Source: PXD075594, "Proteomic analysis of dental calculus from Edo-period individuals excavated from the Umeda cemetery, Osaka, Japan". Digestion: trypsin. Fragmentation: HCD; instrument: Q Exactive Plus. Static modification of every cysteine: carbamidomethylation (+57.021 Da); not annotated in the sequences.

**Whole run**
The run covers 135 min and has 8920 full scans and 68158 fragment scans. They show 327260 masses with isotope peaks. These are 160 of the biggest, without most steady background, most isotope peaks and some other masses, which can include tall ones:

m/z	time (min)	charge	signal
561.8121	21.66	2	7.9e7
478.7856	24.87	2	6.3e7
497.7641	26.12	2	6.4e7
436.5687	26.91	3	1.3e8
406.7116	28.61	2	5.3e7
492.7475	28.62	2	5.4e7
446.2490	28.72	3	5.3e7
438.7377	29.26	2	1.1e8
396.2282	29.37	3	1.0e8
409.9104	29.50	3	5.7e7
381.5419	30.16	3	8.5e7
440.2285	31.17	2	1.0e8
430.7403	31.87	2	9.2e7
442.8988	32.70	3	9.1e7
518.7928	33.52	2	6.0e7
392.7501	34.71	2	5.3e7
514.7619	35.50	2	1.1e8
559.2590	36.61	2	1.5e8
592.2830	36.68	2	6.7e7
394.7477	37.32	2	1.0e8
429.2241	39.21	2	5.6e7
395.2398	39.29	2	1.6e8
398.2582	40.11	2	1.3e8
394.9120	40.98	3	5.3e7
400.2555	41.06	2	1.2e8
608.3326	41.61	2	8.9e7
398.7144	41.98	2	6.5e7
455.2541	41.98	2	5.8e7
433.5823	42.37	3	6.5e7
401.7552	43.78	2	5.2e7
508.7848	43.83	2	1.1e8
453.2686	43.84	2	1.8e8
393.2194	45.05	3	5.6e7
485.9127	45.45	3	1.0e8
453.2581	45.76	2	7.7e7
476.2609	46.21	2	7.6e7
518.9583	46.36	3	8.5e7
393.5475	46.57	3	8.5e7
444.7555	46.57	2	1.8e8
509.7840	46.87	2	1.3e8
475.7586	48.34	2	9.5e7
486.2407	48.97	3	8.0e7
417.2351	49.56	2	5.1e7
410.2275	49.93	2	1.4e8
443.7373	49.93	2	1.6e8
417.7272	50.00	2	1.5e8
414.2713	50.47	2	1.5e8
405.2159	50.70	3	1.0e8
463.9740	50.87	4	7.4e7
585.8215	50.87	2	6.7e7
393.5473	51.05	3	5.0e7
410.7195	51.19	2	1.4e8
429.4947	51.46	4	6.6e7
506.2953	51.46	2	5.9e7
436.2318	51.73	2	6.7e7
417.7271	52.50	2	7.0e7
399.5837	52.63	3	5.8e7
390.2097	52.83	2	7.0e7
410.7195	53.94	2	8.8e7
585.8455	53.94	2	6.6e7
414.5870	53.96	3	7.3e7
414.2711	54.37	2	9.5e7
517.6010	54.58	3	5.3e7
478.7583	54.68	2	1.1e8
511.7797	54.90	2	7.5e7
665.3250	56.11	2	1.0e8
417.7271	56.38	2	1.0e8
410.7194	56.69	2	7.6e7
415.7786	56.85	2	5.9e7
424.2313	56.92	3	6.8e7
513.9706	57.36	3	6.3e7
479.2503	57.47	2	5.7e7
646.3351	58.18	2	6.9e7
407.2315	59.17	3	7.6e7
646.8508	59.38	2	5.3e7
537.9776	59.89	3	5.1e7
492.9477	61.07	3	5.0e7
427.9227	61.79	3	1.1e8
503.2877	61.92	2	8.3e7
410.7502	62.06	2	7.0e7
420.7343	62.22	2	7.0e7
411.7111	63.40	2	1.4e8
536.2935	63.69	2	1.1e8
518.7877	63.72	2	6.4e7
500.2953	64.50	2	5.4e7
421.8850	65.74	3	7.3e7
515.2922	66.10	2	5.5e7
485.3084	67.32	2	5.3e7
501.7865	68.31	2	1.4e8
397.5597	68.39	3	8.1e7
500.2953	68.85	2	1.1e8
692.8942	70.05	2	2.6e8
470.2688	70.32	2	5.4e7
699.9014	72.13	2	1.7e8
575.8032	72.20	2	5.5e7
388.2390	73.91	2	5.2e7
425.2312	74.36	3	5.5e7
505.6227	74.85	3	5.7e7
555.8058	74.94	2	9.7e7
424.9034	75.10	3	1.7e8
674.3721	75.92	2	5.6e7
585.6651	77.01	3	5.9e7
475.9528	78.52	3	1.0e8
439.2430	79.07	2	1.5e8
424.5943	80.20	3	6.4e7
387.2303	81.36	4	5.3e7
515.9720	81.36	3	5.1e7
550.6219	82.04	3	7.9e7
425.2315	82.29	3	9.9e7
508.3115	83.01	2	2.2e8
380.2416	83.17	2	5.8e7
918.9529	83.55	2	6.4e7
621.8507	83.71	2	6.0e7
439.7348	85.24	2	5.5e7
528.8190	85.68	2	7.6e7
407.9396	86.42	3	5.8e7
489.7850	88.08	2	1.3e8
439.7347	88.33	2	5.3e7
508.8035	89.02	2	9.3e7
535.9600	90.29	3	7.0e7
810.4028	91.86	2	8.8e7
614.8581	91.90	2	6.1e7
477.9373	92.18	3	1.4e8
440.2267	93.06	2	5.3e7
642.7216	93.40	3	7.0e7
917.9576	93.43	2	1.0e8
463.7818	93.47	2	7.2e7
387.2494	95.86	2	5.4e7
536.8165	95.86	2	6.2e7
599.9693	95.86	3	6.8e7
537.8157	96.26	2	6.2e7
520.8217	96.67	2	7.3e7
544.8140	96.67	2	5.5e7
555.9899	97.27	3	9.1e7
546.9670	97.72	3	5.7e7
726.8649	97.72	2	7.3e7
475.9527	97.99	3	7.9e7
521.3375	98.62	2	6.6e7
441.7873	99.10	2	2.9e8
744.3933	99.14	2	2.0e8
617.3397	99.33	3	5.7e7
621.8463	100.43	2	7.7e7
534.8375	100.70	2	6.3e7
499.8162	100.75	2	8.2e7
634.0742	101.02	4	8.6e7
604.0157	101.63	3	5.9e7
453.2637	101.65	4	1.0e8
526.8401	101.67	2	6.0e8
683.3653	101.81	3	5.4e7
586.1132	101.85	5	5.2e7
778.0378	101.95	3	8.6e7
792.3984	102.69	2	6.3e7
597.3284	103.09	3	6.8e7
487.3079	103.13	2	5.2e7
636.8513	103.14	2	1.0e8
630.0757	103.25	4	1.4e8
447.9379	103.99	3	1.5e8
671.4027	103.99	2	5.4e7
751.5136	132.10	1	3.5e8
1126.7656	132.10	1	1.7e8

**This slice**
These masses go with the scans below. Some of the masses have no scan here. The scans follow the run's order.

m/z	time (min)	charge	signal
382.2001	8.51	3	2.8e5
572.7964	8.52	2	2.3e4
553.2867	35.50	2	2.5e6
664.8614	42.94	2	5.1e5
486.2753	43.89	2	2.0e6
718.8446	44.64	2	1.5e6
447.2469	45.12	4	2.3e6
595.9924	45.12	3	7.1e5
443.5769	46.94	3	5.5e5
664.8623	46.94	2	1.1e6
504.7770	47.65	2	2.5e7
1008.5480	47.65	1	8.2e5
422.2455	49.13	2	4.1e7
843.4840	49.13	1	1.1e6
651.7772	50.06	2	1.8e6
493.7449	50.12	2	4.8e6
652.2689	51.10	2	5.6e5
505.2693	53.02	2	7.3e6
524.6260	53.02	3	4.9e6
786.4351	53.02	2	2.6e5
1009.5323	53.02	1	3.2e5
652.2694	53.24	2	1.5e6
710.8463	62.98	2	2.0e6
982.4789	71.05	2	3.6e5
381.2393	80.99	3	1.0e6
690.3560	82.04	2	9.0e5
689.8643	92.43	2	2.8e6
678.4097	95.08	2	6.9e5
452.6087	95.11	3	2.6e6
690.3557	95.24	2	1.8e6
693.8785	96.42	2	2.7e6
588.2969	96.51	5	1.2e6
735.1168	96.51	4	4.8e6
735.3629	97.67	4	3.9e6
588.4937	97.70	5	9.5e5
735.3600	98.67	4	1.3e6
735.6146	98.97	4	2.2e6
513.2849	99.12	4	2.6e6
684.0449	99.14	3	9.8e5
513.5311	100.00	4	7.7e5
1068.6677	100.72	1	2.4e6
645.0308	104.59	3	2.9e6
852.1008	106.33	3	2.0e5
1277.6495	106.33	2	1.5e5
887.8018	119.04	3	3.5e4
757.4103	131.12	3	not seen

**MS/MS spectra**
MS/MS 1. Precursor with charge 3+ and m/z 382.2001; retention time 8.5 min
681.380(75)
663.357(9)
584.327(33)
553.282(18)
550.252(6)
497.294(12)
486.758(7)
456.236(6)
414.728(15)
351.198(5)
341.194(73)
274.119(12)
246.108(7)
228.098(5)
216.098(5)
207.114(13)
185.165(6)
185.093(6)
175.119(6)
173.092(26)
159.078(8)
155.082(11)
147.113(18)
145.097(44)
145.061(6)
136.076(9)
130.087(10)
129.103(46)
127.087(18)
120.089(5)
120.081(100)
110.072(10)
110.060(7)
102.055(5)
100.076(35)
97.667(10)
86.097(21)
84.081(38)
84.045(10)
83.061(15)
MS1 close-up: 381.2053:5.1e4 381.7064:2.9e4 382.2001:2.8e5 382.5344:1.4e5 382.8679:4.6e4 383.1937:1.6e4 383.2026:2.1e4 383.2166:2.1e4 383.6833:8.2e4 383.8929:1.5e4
Explained peaks: y1 = 147.113; y4 = 497.294; y5 = 584.327; y6 = 681.380; y6^2+ = 341.194; y7^2+ = 414.728; y9^2+ = 486.758; b2 = 173.092; y1-H2O = 129.103; y1-NH3 = 130.087; b2-H2O = 155.082; a2 = 145.097; internal GS = 145.061; internal TG = 159.078; internal PS = 185.093; internal TGS-H2O = 228.098; internal TGS = 246.108; Imm-K-NH3 = 84.081; Imm-H = 110.072; Imm-F = 120.081
Top candidate: ATGSFPSGHRK
Estimated confidence: high, 99%

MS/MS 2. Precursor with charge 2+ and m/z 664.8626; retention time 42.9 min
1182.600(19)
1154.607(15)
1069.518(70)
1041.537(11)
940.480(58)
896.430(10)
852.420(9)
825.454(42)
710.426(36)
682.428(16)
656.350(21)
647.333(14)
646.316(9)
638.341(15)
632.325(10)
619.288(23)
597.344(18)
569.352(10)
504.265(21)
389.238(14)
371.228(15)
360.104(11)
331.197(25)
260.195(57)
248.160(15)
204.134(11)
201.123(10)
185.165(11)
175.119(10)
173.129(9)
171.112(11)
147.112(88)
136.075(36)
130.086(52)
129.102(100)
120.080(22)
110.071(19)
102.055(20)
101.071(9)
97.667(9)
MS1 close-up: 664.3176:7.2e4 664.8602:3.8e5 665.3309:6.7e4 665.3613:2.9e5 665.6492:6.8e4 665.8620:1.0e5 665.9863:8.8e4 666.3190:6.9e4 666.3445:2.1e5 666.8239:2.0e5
Explained peaks: y1 = 147.112; y2 = 260.195; y3 = 389.238; y4 = 504.265; y5 = 619.288; b5 = 597.344; b6 = 710.426; b7 = 825.454; b8 = 940.480; b9 = 1069.518; b10 = 1182.600; y1-H2O = 129.102; y1-NH3 = 130.086; y3-H2O = 371.228; y10-H2O = 1154.607; a5 = 569.352; a6 = 682.428; parent-NH3^2+ = 656.350; internal DDE = 360.104; Imm-Q = 101.071; Imm-E = 102.055
Top candidate: RAQQIIDDELK
Estimated confidence: high, 99%

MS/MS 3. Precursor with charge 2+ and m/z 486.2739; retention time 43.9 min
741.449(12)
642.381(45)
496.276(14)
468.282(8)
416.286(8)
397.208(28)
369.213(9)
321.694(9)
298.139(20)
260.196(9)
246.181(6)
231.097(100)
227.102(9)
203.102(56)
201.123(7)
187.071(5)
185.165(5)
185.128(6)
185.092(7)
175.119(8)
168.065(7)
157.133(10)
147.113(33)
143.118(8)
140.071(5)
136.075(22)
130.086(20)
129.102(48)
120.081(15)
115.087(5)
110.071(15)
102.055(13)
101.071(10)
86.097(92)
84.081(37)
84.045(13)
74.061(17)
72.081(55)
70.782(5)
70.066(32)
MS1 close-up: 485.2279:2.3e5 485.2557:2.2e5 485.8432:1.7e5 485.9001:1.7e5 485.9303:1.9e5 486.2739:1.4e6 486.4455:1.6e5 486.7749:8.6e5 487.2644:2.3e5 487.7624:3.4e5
Explained peaks: y1 = 147.113; y2 = 246.181; y4 = 416.286; y6 = 642.381; y6^2+ = 321.694; y7 = 741.449; b2 = 231.097; y1-H2O = 129.102; y1-NH3 = 130.086; a1 = 74.061; a2 = 203.102; internal PE = 227.102; internal PEA = 298.139; internal VPEA = 397.208; internal PEAVV = 496.276; Imm-P = 70.066; Imm-V = 72.081; Imm-E-H2O = 84.045; Imm-K-NH3 = 84.081; Imm-E = 102.055
Top candidate: TEVPEAVVK
Estimated confidence: high, 99%

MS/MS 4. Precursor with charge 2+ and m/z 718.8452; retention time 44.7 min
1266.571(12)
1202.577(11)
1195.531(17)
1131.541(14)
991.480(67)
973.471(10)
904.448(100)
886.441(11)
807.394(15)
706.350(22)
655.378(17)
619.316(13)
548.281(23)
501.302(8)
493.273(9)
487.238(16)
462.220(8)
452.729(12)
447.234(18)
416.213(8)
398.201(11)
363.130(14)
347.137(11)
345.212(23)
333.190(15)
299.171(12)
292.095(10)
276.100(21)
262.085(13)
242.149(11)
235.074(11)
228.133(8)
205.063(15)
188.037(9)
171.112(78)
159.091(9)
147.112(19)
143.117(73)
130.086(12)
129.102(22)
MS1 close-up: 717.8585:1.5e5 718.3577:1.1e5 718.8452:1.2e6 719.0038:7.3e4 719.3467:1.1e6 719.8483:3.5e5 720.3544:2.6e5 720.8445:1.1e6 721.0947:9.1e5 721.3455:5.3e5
Explained peaks: y1 = 147.112; y2 = 333.190; y3 = 447.234; y4 = 548.281; y5 = 619.316; y6 = 706.350; y7 = 807.394; y8 = 904.448; y8^2+ = 452.729; y9 = 991.480; y11 = 1195.531; y12 = 1266.571; b2 = 171.112; b3 = 242.149; b4 = 299.171; y1-H2O = 129.102; y1-NH3 = 130.086; y8-H2O = 886.441; y9-H2O = 973.471; y9-H2O^2+ = 487.238; y11-CH4SO = 1131.541; y12-CH4SO = 1202.577; a2 = 143.117; internal GM(ox) = 205.063; internal VAG = 228.133; internal M(ox)S = 235.074; internal AGM(ox) = 276.100; internal GM(ox)S = 292.095; internal AGM(ox)S = 363.130; Imm-W = 159.091
Top candidate: AVAGM(ox)SPTSATNWK
Estimated confidence: high, 99%

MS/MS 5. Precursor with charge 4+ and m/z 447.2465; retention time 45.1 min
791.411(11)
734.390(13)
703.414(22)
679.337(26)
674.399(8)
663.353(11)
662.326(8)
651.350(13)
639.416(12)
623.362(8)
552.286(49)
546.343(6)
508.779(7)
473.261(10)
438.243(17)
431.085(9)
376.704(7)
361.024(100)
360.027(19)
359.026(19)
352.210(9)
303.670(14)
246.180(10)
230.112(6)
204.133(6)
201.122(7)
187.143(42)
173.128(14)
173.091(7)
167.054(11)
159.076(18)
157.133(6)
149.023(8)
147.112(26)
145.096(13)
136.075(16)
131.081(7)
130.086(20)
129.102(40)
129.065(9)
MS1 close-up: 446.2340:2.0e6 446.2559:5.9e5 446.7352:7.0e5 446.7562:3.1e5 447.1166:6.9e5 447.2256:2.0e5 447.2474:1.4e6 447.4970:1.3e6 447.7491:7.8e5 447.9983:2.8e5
Explained peaks: y1 = 147.112; y6 = 703.414; y6^2+ = 352.210; y9^2+ = 473.261; y10^2+ = 508.779; y1-H2O = 129.102; y1-NH3 = 130.086; y6-CH4SO = 639.416; b4-H2O = 438.243; b5-H2O = 552.286; b6-H2O = 651.350; b7-H2O^2+ = 376.704; a2 = 159.076; internal TAG = 230.112
Top candidate: EGLRNVTAGANPM(ox)ALKK
Estimated confidence: fairly high, 90%

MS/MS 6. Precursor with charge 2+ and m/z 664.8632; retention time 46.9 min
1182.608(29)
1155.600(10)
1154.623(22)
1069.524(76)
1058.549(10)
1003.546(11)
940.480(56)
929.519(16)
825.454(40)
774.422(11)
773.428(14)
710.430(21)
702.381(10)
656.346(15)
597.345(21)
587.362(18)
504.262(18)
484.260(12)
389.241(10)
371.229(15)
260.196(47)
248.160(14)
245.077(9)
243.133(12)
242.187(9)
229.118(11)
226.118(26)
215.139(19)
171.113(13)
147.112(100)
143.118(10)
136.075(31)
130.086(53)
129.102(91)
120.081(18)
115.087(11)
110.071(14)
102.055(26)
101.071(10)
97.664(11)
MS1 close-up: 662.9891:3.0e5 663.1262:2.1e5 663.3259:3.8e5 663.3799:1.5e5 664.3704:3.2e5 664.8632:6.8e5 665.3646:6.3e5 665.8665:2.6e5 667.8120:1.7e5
The same precursor as scan 2, but 4 min later. The peaks in common include that scan's b7, b8, b9, b10, y1, y2, y3 and y4.
Explained peaks: y1 = 147.112; y2 = 260.196; y3 = 389.241; y4 = 504.262; b4 = 484.260; b5 = 597.345; b6 = 710.430; b7 = 825.454; b8 = 940.480; b9 = 1069.524; b10 = 1182.608; y1-H2O = 129.102; y1-NH3 = 130.086; y2-H2O = 242.187; y3-H2O = 371.229; parent-NH3^2+ = 656.346; internal EL-CO = 215.139; internal ID = 229.118; internal EL = 243.133; internal DE = 245.077; Imm-Q = 101.071; Imm-E = 102.055
Top candidate: RAQQIIDDELK
Estimated confidence: high, 99%

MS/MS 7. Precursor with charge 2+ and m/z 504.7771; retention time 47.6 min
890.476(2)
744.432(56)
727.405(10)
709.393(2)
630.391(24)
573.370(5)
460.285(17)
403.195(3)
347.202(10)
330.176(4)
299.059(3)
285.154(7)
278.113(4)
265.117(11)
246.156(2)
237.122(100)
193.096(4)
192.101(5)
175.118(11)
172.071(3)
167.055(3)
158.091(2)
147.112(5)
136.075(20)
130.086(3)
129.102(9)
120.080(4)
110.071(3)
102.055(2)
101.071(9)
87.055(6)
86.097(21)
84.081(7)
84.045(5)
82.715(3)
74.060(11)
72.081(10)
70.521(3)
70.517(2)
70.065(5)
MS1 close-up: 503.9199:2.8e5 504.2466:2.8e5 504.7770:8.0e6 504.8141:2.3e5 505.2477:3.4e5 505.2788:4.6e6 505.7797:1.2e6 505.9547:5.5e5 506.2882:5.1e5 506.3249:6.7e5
Explained peaks: y1 = 175.118; y2 = 246.156; y3 = 347.202; y4 = 460.285; y5 = 573.370; y6 = 630.391; y7 = 744.432; b2 = 265.117; y1-NH3 = 158.091; y3-NH3 = 330.176; y7-NH3 = 727.405; y8-NH3 = 890.476; a1 = 74.060; a2 = 237.122; internal NG = 172.071; internal YN = 278.113; internal NGL = 285.154; Imm-L/I = 86.097; Imm-N = 87.055; Imm-Y = 136.075
Top candidate: TYNGLITAR
Estimated confidence: high, 99%

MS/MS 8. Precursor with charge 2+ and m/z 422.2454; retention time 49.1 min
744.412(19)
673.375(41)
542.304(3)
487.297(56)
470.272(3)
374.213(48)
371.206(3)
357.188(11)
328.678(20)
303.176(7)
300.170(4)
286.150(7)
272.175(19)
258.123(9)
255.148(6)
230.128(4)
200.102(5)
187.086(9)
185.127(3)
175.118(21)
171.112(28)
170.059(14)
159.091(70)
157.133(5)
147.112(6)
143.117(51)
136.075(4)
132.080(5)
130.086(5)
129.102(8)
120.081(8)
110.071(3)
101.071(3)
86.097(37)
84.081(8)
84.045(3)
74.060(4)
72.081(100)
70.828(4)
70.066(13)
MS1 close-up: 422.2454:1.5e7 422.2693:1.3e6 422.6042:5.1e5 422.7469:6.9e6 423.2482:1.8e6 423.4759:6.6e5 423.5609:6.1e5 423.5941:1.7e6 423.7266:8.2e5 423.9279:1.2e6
Explained peaks: y1 = 175.118; y2 = 303.176; y3 = 374.213; y4 = 487.297; y5 = 673.375; y6 = 744.412; b2 = 171.112; b3 = 357.188; b4 = 470.272; y2-NH3 = 286.150; y5-NH3^2+ = 328.678; a2 = 143.117; internal IA-CO = 157.133; internal IA = 185.127; internal AQ = 200.102; internal AW-CO = 230.128; internal AW = 258.123; internal WI-CO = 272.175; internal WI = 300.170; internal AWI = 371.206; Imm-V = 72.081; Imm-Q-NH3 = 84.045; Imm-L/I = 86.097; Imm-Q = 101.071; Imm-W = 159.091
Top candidate: VAWIAQR
Estimated confidence: fairly high, 95%

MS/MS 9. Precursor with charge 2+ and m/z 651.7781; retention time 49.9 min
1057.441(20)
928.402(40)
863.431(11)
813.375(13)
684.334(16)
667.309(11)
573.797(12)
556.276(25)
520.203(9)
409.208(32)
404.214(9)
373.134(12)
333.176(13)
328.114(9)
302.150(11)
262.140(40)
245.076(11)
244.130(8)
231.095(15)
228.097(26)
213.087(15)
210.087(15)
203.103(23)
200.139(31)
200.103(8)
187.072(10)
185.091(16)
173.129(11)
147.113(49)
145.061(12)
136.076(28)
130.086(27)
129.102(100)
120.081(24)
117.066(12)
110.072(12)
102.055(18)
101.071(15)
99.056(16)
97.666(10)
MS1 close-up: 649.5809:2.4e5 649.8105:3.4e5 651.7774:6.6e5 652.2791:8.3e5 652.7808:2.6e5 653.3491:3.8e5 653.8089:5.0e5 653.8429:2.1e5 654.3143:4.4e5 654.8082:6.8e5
Explained peaks: y1 = 147.113; y2 = 262.140; y3 = 409.208; y4 = 556.276; y5 = 684.334; y6 = 813.375; y7 = 928.402; y8 = 1057.441; b2 = 145.061; y1-H2O = 129.102; y1-NH3 = 130.086; y2-H2O = 244.130; y5-NH3 = 667.309; b3-H2O = 228.097; a2 = 117.066; internal TE-CO = 203.103; internal TE-H2O = 213.087; internal TE = 231.095; internal ED = 245.076; internal DEQ = 373.134; internal DEQF = 520.203; Imm-Q = 101.071; Imm-E = 102.055; Imm-F = 120.081
Top candidate: GSTEDEQFFDK
Estimated confidence: high, 99%

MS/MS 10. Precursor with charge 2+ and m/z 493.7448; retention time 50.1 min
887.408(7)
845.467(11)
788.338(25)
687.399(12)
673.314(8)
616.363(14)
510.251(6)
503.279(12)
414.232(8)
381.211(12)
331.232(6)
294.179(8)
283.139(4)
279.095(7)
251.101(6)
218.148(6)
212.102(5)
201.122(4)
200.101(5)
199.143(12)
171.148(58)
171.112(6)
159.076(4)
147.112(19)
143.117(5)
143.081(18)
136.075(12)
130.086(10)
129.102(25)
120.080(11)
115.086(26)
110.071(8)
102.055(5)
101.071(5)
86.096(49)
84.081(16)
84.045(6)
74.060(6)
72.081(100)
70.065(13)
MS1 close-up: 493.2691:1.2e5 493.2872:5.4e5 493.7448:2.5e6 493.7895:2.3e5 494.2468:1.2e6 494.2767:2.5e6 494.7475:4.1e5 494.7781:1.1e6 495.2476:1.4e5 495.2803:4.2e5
Explained peaks: y1 = 147.112; y2 = 294.179; y3 = 381.211; y4 = 510.251; y5 = 673.314; y6 = 788.338; y7 = 887.408; b2 = 199.143; y1-H2O = 129.102; y1-NH3 = 130.086; a2 = 171.148; internal DY-CO = 251.101; internal DY = 279.095; Imm-V = 72.081; Imm-E-H2O = 84.045; Imm-K-NH3 = 84.081; Imm-E = 102.055; Imm-F = 120.080; Imm-Y = 136.075
Top candidate: VVDYESFK
Estimated confidence: high, 99%

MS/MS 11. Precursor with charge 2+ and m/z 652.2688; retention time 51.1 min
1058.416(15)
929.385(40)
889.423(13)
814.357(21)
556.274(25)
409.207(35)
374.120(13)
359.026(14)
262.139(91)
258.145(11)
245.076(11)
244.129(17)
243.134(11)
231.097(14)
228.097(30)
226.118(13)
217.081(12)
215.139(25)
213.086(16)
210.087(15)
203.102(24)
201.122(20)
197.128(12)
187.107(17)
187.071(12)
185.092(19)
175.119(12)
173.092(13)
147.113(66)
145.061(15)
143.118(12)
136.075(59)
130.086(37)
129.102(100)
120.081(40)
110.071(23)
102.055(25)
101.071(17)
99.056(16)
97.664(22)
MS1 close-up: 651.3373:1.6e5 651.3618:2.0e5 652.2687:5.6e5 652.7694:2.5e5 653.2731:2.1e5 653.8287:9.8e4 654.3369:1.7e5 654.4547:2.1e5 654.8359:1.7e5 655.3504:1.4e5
Compared with scan 9, the neutral mass is about 0.98 Da heavier. The peaks in common include that scan's b2, y1, y2, y3 and y4. Shifted by that mass: that scan's y6 to 814.357, y7 to 929.385, y8 to 1058.416.
Explained peaks: y1 = 147.113; y2 = 262.139; y3 = 409.207; y4 = 556.274; y6 = 814.357; y7 = 929.385; y8 = 1058.416; b2 = 145.061; y1-H2O = 129.102; y1-NH3 = 130.086; y2-H2O = 244.129; b3-H2O = 228.097; internal TE-CO = 203.102; internal TE-H2O = 213.086; internal ED-CO = 217.081; internal TE = 231.097; internal ED = 245.076; internal EDE = 374.120; Imm-E = 102.055; Imm-F = 120.081
Top candidate: GSTEDEQ(deam)FFDK
Estimated confidence: fairly high, 95%

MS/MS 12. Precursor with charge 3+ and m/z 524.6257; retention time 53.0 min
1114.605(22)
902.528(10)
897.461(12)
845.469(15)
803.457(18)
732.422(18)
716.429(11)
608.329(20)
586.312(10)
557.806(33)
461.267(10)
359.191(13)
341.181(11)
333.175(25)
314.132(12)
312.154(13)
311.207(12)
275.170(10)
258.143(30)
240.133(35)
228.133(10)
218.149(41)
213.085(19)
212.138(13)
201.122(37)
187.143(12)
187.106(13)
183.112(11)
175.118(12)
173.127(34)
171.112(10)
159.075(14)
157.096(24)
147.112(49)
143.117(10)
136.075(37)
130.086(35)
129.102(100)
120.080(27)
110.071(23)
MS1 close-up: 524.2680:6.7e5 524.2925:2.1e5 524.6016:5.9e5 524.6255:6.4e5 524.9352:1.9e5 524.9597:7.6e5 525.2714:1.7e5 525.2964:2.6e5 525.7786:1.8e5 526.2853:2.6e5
Explained peaks: y1 = 147.112; y2 = 218.149; y3 = 333.175; y4 = 461.267; y7 = 732.422; y8 = 803.457; y9 = 902.528; y11 = 1114.605; y11^2+ = 557.806; y12^2+ = 608.329; b2 = 157.096; b3 = 258.143; y1-NH3 = 130.086; y2-NH3 = 201.122; b3-H2O = 240.133; a2 = 129.102; internal VA-CO = 143.117; internal GT = 159.075; internal VA = 171.112; internal PD = 213.085; internal PDV = 312.154; internal TPD = 314.132; internal GTVT = 359.191
Top candidate: VGTVTPDVATAVKN(deam)AK
Estimated confidence: high, 99%

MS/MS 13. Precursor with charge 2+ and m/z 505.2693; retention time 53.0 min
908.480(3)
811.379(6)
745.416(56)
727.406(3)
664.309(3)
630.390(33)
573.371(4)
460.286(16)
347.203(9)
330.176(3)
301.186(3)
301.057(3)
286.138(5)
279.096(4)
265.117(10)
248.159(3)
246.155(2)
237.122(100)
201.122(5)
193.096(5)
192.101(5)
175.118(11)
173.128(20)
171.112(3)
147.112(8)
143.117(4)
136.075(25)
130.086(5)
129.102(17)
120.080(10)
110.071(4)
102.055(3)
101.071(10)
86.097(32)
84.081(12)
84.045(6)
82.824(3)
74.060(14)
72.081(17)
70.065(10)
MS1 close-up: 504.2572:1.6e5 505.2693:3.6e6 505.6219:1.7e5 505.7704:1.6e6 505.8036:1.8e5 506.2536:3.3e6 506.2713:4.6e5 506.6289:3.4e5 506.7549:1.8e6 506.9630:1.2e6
Against scan 7, this peptide measures about 0.98 Da heavier. Recurring here: scan 7's b2, y1, y2, y3, y4, y5 and y6. Moved by the same mass: that scan's y7 to 745.416.
Explained peaks: y1 = 175.118; y2 = 246.155; y3 = 347.203; y4 = 460.286; y5 = 573.371; y6 = 630.390; y7 = 745.416; y8 = 908.480; b2 = 265.117; y3-NH3 = 330.176; y7-H2O = 727.406; a1 = 74.060; a2 = 237.122; internal GL-CO = 143.117; internal GL = 171.112; internal YN(deam) = 279.096; internal N(deam)GL = 286.138; Imm-L/I = 86.097; Imm-Y = 136.075
Top candidate: TYN(deam)GLITAR
Estimated confidence: high, 99%

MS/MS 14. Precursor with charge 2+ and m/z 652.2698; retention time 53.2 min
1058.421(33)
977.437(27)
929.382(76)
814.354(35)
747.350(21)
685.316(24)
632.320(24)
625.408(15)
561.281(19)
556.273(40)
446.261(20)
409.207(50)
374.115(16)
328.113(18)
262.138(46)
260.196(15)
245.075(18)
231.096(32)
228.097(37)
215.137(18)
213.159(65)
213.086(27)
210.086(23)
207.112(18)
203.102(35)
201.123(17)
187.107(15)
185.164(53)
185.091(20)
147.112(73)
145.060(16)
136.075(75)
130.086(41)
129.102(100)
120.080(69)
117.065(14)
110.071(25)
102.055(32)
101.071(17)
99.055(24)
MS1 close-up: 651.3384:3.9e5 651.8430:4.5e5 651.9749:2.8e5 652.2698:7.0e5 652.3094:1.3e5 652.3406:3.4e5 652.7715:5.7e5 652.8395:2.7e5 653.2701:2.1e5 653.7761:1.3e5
Same precursor as scan 11, but 2 min later. The peaks in common include that scan's b2, y1, y2, y3, y4, y6, y7 and y8.
Explained peaks: y1 = 147.112; y2 = 262.138; y3 = 409.207; y4 = 556.273; y5 = 685.316; y6 = 814.354; y7 = 929.382; y8 = 1058.421; b2 = 145.060; y1-H2O = 129.102; y1-NH3 = 130.086; b3-H2O = 228.097; a2 = 117.065; internal TE-CO = 203.102; internal TE-H2O = 213.086; internal TE = 231.096; internal ED = 245.075; internal EDE = 374.115; Imm-E = 102.055; Imm-F = 120.080
Top candidate: GSTEDEQ(deam)FFDK
Estimated confidence: high, 99%

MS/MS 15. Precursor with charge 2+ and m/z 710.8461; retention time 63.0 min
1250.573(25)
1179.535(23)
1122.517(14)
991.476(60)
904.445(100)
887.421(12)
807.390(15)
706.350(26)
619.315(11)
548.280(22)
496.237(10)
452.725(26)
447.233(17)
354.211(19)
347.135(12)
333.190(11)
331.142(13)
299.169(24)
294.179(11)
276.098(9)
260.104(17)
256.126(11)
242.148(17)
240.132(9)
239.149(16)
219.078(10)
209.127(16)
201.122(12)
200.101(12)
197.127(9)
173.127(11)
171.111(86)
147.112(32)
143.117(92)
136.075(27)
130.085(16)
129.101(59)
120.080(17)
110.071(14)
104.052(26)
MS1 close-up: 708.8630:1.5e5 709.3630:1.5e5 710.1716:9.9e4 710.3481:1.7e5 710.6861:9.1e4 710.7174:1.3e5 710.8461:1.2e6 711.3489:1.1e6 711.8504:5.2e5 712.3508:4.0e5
Relative to scan 4, the neutral mass is about 16.00 Da lighter. The peaks in common include scan 4's y3, y4, y5, y6, y7, y8, y8^2+ and y9. Moved by the same mass: scan 4's y11 to 1179.535, y12 to 1250.573.
Explained peaks: y1 = 147.112; y2 = 333.190; y3 = 447.233; y4 = 548.280; y5 = 619.315; y6 = 706.350; y7 = 807.390; y8 = 904.445; y8^2+ = 452.725; y9 = 991.476; y9^2+ = 496.237; y10 = 1122.517; y11 = 1179.535; y12 = 1250.573; b2 = 171.111; b3 = 242.148; b4 = 299.169; y1-H2O = 129.101; y1-NH3 = 130.085; y8-NH3 = 887.421; a2 = 143.117; internal MS = 219.078; internal AGM = 260.104; internal GMS = 276.098; internal AGMS = 347.135; Imm-M = 104.052
Top candidate: AVAGMSPTSATNWK
Estimated confidence: high, 99%

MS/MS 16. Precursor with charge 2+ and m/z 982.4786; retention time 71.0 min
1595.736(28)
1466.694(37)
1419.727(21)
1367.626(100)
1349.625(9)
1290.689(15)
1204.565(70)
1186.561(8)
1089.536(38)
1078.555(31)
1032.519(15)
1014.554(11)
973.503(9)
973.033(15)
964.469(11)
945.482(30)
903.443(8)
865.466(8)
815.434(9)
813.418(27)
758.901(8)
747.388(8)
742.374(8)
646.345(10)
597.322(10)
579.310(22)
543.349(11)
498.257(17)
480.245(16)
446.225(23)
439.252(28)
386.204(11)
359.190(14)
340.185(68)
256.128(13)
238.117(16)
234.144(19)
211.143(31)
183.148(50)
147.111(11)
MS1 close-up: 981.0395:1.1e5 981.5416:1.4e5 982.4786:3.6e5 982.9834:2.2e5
Explained peaks: none
Top candidate: unassigned

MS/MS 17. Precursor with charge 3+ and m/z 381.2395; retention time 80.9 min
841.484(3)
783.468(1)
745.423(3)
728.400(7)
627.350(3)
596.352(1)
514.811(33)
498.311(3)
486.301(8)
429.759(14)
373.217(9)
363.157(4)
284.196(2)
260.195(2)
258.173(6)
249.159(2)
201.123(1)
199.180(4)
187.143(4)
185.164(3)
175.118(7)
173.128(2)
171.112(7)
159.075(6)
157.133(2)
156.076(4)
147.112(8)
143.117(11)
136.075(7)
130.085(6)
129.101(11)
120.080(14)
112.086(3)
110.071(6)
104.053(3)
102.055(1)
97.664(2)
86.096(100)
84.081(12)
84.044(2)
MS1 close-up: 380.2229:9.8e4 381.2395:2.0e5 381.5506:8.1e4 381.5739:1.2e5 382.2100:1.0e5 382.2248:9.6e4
Explained peaks: y1 = 175.118; y4^2+ = 258.173; y6 = 745.423; y6^2+ = 373.217; y7^2+ = 429.759; y8^2+ = 486.301; y9^2+ = 514.811; b2 = 171.112; b3 = 284.196; y4-NH3 = 498.311; y5-NH3 = 627.350; y6-NH3 = 728.400; y7-NH3 = 841.484; a2 = 143.117; Imm-E-H2O = 84.044; Imm-L/I = 86.096; Imm-E = 102.055; Imm-R-NH3 = 112.086
Top candidate: LGLLTELRAR
Estimated confidence: high, 99%

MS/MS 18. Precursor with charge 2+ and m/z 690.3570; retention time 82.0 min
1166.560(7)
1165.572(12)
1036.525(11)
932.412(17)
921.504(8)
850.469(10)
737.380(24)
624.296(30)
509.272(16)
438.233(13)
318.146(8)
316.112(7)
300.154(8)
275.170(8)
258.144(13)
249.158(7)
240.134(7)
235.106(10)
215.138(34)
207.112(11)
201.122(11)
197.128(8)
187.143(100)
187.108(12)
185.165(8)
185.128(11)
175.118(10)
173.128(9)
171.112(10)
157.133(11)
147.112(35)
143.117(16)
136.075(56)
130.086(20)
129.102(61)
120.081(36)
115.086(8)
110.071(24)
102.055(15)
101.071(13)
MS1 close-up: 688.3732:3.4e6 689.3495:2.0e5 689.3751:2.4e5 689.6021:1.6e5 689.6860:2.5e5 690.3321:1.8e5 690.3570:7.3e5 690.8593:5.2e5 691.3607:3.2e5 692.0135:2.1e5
Explained peaks: y1 = 147.112; y2 = 275.170; y3 = 438.233; y4 = 509.272; y5 = 624.296; y6 = 737.380; y7 = 850.469; y8 = 921.504; y9 = 1036.525; y10 = 1165.572; b2 = 215.138; y1-H2O = 129.102; y1-NH3 = 130.086; y2-NH3 = 258.144; b2-H2O = 197.128; a2 = 187.143; internal AL-CO = 157.133; internal AL = 185.128; internal AY-CO = 207.112; internal AY = 235.106; internal DAL = 300.154; internal EDA = 316.112; Imm-Q = 101.071; Imm-E = 102.055; Imm-Y = 136.075
Top candidate: TLEDALLN(deam)AYQK
Estimated confidence: high, 99%

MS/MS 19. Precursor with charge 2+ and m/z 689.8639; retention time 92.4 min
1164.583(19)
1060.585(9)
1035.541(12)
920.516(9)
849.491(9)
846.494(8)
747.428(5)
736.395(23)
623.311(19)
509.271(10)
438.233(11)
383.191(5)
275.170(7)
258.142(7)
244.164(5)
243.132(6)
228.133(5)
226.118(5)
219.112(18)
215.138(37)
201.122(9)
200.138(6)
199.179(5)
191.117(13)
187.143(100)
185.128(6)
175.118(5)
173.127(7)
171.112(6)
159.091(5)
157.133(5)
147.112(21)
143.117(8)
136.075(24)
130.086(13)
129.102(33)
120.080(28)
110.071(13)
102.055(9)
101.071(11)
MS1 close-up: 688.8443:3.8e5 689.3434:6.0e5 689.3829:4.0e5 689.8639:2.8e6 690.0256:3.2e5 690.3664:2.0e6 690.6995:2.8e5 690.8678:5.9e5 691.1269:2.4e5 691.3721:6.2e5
Compared with scan 18, this peptide measures about 0.99 Da lighter. Recurring here: that scan's b2, y1, y2, y3 and y4. Moved by the same mass: scan 18's y5 to 623.311, y6 to 736.395, y8 to 920.516, y9 to 1035.541, y10 to 1164.583.
Explained peaks: y1 = 147.112; y2 = 275.170; y3 = 438.233; y4 = 509.271; y5 = 623.311; y6 = 736.395; y8 = 920.516; y9 = 1035.541; y10 = 1164.583; b2 = 215.138; y1-H2O = 129.102; y1-NH3 = 130.086; y2-NH3 = 258.142; a2 = 187.143; internal AL-CO = 157.133; internal AL = 185.128; internal LN-CO = 200.138; internal LN = 228.133; internal LE = 243.132; Imm-Q = 101.071; Imm-E = 102.055; Imm-Y = 136.075
Top candidate: TLEDALLNAYQK
Estimated confidence: high, 99%

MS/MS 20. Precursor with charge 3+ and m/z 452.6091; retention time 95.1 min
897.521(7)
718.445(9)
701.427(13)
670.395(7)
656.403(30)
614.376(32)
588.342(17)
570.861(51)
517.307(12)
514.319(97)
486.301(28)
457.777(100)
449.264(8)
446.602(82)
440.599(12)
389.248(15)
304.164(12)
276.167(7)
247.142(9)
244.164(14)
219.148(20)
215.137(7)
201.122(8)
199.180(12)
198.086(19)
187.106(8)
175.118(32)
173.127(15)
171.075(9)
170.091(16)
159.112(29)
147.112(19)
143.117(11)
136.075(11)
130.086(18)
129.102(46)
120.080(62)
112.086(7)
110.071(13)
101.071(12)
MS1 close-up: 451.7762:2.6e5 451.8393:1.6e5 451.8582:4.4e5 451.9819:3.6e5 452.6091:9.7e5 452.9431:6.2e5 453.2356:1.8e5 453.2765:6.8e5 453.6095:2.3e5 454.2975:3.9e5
Explained peaks: y1 = 175.118; y2 = 276.167; y3 = 389.248; y4 = 517.307; y5 = 588.342; y6 = 701.427; y8^2+ = 457.777; y9^2+ = 514.319; y10^2+ = 570.861; y11^2+ = 614.376; y8-NH3 = 897.521; y8-NH3^2+ = 449.264; b2-H2O = 198.086; a1 = 101.071; parent-H2O^3+ = 446.602; internal SI-CO = 173.127; internal SI = 201.122; internal LT = 215.137; Imm-R-NH3 = 112.086
Top candidate: QSILGRIAQLTR
Estimated confidence: high, 99%

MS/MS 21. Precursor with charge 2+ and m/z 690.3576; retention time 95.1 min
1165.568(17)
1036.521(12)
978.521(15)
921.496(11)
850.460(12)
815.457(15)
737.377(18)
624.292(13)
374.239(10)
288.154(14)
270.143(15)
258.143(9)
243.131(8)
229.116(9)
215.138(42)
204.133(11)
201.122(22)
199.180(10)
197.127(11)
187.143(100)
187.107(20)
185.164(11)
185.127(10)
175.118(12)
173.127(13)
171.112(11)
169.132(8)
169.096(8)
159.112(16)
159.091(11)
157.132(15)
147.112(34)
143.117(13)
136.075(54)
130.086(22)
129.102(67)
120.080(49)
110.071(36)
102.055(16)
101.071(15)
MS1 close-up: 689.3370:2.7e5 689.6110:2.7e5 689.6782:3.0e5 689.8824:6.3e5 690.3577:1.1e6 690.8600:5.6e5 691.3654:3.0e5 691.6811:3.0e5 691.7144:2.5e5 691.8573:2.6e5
Same precursor as scan 18, but 13 min later. A modification may sit on another residue here, which would move the fragments between the two sites. The peaks in common include that scan's b2, y1, y5, y6, y7, y8, y9 and y10.
Explained peaks: y1 = 147.112; y5 = 624.292; y6 = 737.377; y7 = 850.460; y8 = 921.496; y9 = 1036.521; y10 = 1165.568; b2 = 215.138; y1-H2O = 129.102; y1-NH3 = 130.086; y2-H2O = 258.143; b2-H2O = 197.127; a2 = 187.143; internal AL-CO = 157.132; internal AL = 185.127; internal LE = 243.131; Imm-E = 102.055; Imm-Y = 136.075
Top candidate: TLEDALLNAYQ(deam)K
Estimated confidence: low, 55%
Other candidates: TLEDALLN(deam)AYQK (low, 45%)
The peaks do not settle the modification site.

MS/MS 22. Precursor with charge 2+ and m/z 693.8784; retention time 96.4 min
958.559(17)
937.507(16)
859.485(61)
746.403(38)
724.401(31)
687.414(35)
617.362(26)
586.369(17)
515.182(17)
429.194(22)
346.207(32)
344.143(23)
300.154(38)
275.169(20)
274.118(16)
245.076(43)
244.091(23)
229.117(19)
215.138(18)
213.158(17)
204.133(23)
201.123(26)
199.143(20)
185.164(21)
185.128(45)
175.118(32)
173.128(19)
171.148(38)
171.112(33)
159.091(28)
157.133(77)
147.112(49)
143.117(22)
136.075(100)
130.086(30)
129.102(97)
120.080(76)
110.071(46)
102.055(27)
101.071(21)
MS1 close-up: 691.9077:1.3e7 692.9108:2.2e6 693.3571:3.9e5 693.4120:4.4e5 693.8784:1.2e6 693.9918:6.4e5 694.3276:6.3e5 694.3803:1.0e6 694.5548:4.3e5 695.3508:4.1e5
Explained peaks: y1 = 147.112; y2 = 204.133; y3 = 275.169; y4 = 346.207; y7 = 617.362; y8 = 746.403; y9 = 859.485; y10 = 958.559; b2 = 185.128; b3 = 300.154; b4 = 429.194; y1-H2O = 129.102; y1-NH3 = 130.086; a2 = 157.133; internal DEV = 344.143; Imm-E = 102.055
Top candidate: ALDEVLETAVAAGK
Estimated confidence: high, 99%

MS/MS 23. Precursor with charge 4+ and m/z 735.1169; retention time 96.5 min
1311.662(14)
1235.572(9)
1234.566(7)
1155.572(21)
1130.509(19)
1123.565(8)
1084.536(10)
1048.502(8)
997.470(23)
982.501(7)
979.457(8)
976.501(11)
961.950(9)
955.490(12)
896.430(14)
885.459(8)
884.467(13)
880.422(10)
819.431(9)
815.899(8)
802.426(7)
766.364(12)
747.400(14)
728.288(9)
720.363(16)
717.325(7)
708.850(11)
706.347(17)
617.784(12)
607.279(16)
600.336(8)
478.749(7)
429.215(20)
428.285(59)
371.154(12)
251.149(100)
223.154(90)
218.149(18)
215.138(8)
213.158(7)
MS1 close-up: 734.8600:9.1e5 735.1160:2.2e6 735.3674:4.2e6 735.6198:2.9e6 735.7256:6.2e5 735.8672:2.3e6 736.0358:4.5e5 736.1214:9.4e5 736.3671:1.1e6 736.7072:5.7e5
Explained peaks: y2 = 218.149; y4 = 428.285; y6 = 600.336; y7 = 747.400; y9 = 955.490; y10 = 1084.536; y11 = 1155.572; y13 = 1311.662; y27^3+ = 896.430; b2 = 251.149; b7 = 720.363; b8^2+ = 429.215; b9^2+ = 478.749; a2 = 223.154; internal VL = 213.158; internal PGTD = 371.154; internal PGTDVH = 607.279
Top candidate: HLPGTDVHVLNDADAAGVAEAHFGDPLAK
Estimated confidence: fairly high, 90%

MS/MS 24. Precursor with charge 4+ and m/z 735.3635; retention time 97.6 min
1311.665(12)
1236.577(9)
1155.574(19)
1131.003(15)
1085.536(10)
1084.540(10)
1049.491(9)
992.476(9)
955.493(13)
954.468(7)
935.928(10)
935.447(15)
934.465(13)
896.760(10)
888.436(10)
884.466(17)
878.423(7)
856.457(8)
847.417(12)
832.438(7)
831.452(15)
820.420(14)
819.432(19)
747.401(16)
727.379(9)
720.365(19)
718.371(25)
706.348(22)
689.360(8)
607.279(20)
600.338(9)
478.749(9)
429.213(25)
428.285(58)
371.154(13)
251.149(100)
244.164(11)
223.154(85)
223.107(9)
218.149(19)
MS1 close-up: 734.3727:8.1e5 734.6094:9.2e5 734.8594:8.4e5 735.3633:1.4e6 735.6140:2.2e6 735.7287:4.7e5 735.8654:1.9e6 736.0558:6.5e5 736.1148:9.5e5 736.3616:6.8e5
Against scan 23, this peptide measures about 0.99 Da heavier. Recurring here: that scan's y2, y4, y6, y7, y9, y10, y11 and y13. Moved by the same mass, divided by the ion's charge: scan 23's y27^3+ to 896.760.
Explained peaks: y2 = 218.149; y4 = 428.285; y6 = 600.338; y7 = 747.401; y8 = 884.466; y9 = 955.493; y10 = 1084.540; y11 = 1155.574; y13 = 1311.665; y15^2+ = 727.379; y17^2+ = 820.420; y19^2+ = 935.447; y27^3+ = 896.760; y28^3+ = 934.465; b2 = 251.149; b7 = 720.365; b8^2+ = 429.213; b9^2+ = 478.749; b20^2+ = 992.476; y15-H2O^2+ = 718.371; a2 = 223.154; internal PGTD = 371.154; internal PGTDVH = 607.279; y10 13C = 1085.536
Top candidate: HLPGTDVHVLN(deam)DADAAGVAEAHFGDPLAK
Estimated confidence: fairly high, 85%

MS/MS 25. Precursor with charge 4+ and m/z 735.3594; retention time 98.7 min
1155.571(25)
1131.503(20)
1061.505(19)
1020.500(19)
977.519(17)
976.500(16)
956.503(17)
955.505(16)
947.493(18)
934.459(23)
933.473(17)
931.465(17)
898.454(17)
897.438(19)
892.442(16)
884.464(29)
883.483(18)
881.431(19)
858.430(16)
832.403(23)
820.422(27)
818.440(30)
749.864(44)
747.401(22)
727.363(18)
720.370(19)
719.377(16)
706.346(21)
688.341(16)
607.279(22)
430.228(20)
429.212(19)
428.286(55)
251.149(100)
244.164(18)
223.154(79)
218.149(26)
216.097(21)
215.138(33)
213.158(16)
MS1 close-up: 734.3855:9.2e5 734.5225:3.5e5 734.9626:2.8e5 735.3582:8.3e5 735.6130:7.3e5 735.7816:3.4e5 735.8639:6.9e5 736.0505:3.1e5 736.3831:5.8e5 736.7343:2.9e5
The same precursor as scan 24. Recurring here: scan 24's y4, y7, y8, y9, y11, y15^2+, y17^2+ and y28^3+.
Explained peaks: y2 = 218.149; y4 = 428.286; y7 = 747.401; y8 = 884.464; y9 = 955.505; y11 = 1155.571; y15^2+ = 727.363; y17^2+ = 820.422; y28^3+ = 934.459; b2 = 251.149; b7 = 720.370; b8^2+ = 429.212; b9 = 956.503; b18^2+ = 892.442; b28^3+ = 931.465; a2 = 223.154; internal VL = 213.158; internal PGTDVH = 607.279
Top candidate: HLPGTDVHVLN(deam)DADAAGVAEAHFGDPLAK
Estimated confidence: medium, 75%

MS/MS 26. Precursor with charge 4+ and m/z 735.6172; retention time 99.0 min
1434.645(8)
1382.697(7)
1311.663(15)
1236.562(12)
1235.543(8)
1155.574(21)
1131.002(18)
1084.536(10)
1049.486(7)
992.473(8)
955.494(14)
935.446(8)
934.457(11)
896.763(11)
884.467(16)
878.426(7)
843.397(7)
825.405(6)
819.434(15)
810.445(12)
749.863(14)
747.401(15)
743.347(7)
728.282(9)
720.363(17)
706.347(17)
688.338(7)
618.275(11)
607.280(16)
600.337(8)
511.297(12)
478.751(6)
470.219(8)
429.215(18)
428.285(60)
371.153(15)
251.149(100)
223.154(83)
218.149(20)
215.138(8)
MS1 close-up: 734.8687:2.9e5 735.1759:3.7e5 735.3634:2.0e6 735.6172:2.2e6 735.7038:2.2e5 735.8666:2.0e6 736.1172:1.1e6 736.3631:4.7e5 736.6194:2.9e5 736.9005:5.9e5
Explained peaks: y2 = 218.149; y4 = 428.285; y6 = 600.337; y7 = 747.401; y8 = 884.467; y9 = 955.494; y10 = 1084.536; y11 = 1155.574; y13 = 1311.663; y14 = 1382.697; y27^3+ = 896.763; y28^3+ = 934.457; b2 = 251.149; b7 = 720.363; b8^2+ = 429.215; b9^2+ = 478.751; b14^2+ = 743.347; b20^2+ = 992.473; a2 = 223.154; internal PGTD = 371.153; internal PGTDV = 470.219; internal PGTDVH = 607.280
Top candidate: HLPGTDVHVLN(deam)DADAAGVAEAHFGDPLAK with an M+1 precursor
Estimated confidence: fairly high, 85%

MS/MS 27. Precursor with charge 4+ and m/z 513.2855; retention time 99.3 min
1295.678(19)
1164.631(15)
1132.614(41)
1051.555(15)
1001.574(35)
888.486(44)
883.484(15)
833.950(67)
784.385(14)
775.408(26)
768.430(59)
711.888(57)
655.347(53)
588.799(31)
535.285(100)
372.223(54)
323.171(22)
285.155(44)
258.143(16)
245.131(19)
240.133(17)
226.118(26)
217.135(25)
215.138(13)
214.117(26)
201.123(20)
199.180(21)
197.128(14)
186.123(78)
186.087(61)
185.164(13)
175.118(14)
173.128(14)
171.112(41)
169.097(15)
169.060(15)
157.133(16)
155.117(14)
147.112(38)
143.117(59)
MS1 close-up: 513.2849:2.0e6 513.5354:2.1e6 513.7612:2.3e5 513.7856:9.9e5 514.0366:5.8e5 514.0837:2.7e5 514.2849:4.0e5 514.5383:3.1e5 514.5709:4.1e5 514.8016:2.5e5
Explained peaks: y1 = 147.112; y3 = 372.223; y4 = 535.285; y10^2+ = 655.347; y11^2+ = 711.888; y12^2+ = 768.430; y13^2+ = 833.950; y14^2+ = 883.484; b2 = 171.112; b3 = 285.155; y2-NH3 = 258.143; a2 = 143.117; internal AN = 186.087; internal NV-CO = 186.123; internal NV = 214.117; internal ML-CO = 217.135; internal PQ = 226.118; internal ML = 245.131
Top candidate: VANVMLIVERKFDYPQK
Estimated confidence: high, 99%

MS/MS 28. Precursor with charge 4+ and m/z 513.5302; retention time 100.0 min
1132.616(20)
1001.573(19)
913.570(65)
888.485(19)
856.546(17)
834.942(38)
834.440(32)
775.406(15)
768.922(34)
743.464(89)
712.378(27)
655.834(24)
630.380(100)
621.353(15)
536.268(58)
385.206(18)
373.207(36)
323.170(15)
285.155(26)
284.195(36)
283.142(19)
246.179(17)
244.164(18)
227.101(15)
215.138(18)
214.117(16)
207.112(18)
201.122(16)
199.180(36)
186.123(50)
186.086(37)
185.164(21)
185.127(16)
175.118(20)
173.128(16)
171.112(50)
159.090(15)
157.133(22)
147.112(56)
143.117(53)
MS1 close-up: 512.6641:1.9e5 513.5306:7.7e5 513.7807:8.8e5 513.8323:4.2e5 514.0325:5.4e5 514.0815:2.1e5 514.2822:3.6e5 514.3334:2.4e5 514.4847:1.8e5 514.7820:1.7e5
Compared with scan 27, this peptide measures about 0.98 Da heavier. Recurring here: that scan's b2, b3 and y1. Moved by the same mass, divided by the ion's charge: scan 27's y3 to 373.207, y4 to 536.268, y10^2+ to 655.834, y11^2+ to 712.378, y12^2+ to 768.922.
Explained peaks: y1 = 147.112; y3 = 373.207; y4 = 536.268; y10^2+ = 655.834; y11^2+ = 712.378; y12^2+ = 768.922; y13^2+ = 834.440; b2 = 171.112; b3 = 285.155; a2 = 143.117; y13^2+ 13C = 834.942
Top candidate: VANVMLIVERKFDYPQ(deam)K
Estimated confidence: high, 98%

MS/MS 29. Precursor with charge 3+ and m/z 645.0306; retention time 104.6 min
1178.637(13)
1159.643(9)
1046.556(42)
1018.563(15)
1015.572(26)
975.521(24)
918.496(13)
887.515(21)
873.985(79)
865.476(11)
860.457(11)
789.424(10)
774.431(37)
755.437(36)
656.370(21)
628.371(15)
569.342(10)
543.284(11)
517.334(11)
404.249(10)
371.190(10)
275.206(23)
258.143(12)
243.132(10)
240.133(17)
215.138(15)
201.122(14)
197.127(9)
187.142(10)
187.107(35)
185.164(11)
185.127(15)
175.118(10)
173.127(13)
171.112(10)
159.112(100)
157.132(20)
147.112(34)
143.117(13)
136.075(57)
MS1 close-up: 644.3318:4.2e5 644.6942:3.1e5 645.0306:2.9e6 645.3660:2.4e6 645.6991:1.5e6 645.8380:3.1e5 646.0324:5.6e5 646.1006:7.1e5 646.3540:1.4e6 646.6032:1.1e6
Explained peaks: y1 = 147.112; y2 = 275.206; y3 = 404.249; y4 = 517.334; y6 = 774.431; y7 = 887.515; y9 = 1015.572; y10 = 1178.637; y15^2+ = 873.985; b2 = 187.107; b3 = 258.143; b5 = 543.284; b6 = 656.370; b7 = 755.437; b8 = 918.496; b9 = 975.521; b10 = 1046.556; b11 = 1159.643; y15-NH3^2+ = 865.476; b3-H2O = 240.133; a2 = 159.112; a6 = 628.371; a10 = 1018.563; internal VA-CO = 143.117; internal AL-CO = 157.132; internal VA = 171.112; internal AL = 185.127; internal LE-CO = 215.138; internal LE = 243.132; internal LEQ = 371.190; Imm-Y = 136.075
Top candidate: SVAERIVYGALEQIEKK
Estimated confidence: high, 99%

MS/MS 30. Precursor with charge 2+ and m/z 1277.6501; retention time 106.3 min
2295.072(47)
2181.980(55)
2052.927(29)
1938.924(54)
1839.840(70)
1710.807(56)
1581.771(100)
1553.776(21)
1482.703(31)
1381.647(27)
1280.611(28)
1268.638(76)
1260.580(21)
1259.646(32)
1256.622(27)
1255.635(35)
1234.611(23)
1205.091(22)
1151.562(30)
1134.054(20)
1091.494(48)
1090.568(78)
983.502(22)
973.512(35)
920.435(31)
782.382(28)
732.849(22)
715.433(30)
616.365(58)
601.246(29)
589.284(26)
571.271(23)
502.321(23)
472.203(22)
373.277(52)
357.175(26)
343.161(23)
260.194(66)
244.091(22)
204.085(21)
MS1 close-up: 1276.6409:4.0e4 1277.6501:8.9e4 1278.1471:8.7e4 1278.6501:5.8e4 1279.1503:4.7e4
Explained peaks: y2 = 260.194; y3 = 373.277; y4 = 502.321; y5 = 616.365; y6 = 715.433; y8 = 973.512; y17^2+ = 983.502; y19^2+ = 1090.568; b6 = 589.284; b11 = 1151.562; b12 = 1280.611; b13 = 1381.647; b14 = 1482.703; b15 = 1581.771; b16 = 1710.807; b17 = 1839.840; b17^2+ = 920.435; b18 = 1938.924; b19 = 2052.927; b20 = 2181.980; b20^2+ = 1091.494; b21 = 2295.072; b6-H2O = 571.271; b14-H2O^2+ = 732.849; b15-H2O^2+ = 782.382; a15 = 1553.776; parent-H2O^2+ = 1268.638; internal NE = 244.091; internal EVN = 343.161; internal NEI = 357.175; internal EEVN = 472.203
Top candidate: SATDLTFTASRETTVEEVNEILK
Estimated confidence: high, 99%

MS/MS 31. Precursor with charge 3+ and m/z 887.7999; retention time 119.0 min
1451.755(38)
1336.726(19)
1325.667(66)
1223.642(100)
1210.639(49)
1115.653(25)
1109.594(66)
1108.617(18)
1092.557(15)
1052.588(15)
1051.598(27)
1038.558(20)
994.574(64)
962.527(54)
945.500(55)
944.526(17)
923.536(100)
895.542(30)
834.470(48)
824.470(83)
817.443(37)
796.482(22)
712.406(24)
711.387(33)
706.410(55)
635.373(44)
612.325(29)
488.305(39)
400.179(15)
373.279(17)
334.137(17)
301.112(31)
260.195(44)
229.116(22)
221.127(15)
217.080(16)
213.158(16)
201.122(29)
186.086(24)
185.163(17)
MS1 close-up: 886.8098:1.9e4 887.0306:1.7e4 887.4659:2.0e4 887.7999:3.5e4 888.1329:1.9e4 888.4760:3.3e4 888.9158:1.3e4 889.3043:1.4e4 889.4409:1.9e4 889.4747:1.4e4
Explained peaks: y2 = 260.195; y3 = 373.279; y4 = 488.305; y5 = 635.373; y6 = 706.410; y7 = 834.470; y8 = 962.527; y9 = 1109.594; y10 = 1210.639; y11 = 1325.667; b2 = 186.086; b7 = 711.387; b8 = 824.470; b9 = 923.536; b10 = 994.574; b11 = 1051.598; b12 = 1108.617; b13 = 1223.642; b14 = 1336.726; b15 = 1451.755; y7-NH3 = 817.443; y8-NH3 = 945.500; y9-NH3 = 1092.557; a9 = 895.542; internal VI-CO = 185.163; internal DL-CO = 201.122; internal VI = 213.158; internal DT = 217.080; internal DL = 229.116; internal AGGD = 301.112; internal AFD = 334.137
Top candidate: GQGVNRVIVAGGDLDTFQQAFDILK
Estimated confidence: fairly high, 90%

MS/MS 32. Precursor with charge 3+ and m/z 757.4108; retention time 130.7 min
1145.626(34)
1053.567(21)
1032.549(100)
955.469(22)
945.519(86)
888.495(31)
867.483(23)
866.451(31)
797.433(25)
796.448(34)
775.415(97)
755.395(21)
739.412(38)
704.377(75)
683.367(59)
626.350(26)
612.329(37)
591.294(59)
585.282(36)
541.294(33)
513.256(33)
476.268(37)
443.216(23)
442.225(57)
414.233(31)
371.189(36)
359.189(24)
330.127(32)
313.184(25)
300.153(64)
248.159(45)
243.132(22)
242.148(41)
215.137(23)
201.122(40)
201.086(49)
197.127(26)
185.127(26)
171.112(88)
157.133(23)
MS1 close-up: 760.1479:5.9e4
Explained peaks: y2 = 248.159; y4 = 476.268; y5 = 591.294; y6 = 704.377; y7 = 775.415; y8 = 888.495; y9 = 945.519; y10 = 1032.549; y11 = 1145.626; b2 = 171.112; b3 = 300.153; b4 = 371.189; b5 = 442.225; b6 = 541.294; b7 = 612.329; b8 = 683.367; b9 = 796.448; b10 = 867.483; y3-H2O = 359.189; a5 = 414.233; internal AI-CO = 157.133; internal AI = 185.127; internal EA = 201.086; internal LS = 201.122; internal IE-CO = 215.137; internal AAV = 242.148; internal IE = 243.132; internal AAVA = 313.184; internal AEE = 330.127
Top candidate: GIEAAVAAIAEELSGLAIDVETK
Estimated confidence: high, 99%

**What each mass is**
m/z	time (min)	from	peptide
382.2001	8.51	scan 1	ATGSFPSGHRK
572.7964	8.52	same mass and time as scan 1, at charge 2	ATGSFPSGHRK
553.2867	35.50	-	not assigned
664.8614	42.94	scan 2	RAQQIIDDELK
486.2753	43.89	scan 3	TEVPEAVVK
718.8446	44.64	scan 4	AVAGM(ox)SPTSATNWK
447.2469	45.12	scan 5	EGLRNVTAGANPM(ox)ALKK
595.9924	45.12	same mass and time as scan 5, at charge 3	EGLRNVTAGANPM(ox)ALKK
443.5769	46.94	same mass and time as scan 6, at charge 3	RAQQIIDDELK
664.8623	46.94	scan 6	RAQQIIDDELK
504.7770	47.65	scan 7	TYNGLITAR
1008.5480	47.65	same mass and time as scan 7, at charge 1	TYNGLITAR
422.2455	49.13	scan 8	VAWIAQR
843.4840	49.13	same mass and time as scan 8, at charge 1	VAWIAQR
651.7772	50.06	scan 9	GSTEDEQFFDK
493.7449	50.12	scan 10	VVDYESFK
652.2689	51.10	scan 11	GSTEDEQ(deam)FFDK
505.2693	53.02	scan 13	TYN(deam)GLITAR
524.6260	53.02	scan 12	VGTVTPDVATAVKN(deam)AK
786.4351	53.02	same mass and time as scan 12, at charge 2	VGTVTPDVATAVKN(deam)AK
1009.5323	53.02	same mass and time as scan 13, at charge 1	TYN(deam)GLITAR
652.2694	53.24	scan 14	GSTEDEQ(deam)FFDK
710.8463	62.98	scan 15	AVAGMSPTSATNWK
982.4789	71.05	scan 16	not assigned
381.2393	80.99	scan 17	LGLLTELRAR
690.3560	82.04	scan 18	TLEDALLN(deam)AYQK
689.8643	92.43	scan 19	TLEDALLNAYQK
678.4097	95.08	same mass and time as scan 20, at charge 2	QSILGRIAQLTR
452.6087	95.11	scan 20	QSILGRIAQLTR
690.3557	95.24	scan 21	TLEDALLNAYQ(deam)K (site uncertain)
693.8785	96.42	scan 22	ALDEVLETAVAAGK
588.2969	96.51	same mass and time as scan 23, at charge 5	HLPGTDVHVLNDADAAGVAEAHFGDPLAK
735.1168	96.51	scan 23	HLPGTDVHVLNDADAAGVAEAHFGDPLAK
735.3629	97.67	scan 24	HLPGTDVHVLN(deam)DADAAGVAEAHFGDPLAK
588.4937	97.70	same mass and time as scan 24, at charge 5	HLPGTDVHVLN(deam)DADAAGVAEAHFGDPLAK
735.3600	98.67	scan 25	HLPGTDVHVLN(deam)DADAAGVAEAHFGDPLAK (uncertain)
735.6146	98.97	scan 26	HLPGTDVHVLN(deam)DADAAGVAEAHFGDPLAK with an M+1 precursor
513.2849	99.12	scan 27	VANVMLIVERKFDYPQK
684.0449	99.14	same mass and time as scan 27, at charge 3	VANVMLIVERKFDYPQK
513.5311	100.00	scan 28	VANVMLIVERKFDYPQ(deam)K
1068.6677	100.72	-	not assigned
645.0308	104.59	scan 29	SVAERIVYGALEQIEKK
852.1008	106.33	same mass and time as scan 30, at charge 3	SATDLTFTASRETTVEEVNEILK
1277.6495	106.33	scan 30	SATDLTFTASRETTVEEVNEILK
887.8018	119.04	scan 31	GQGVNRVIVAGGDLDTFQQAFDILK
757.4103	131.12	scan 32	GIEAAVAAIAEELSGLAIDVETK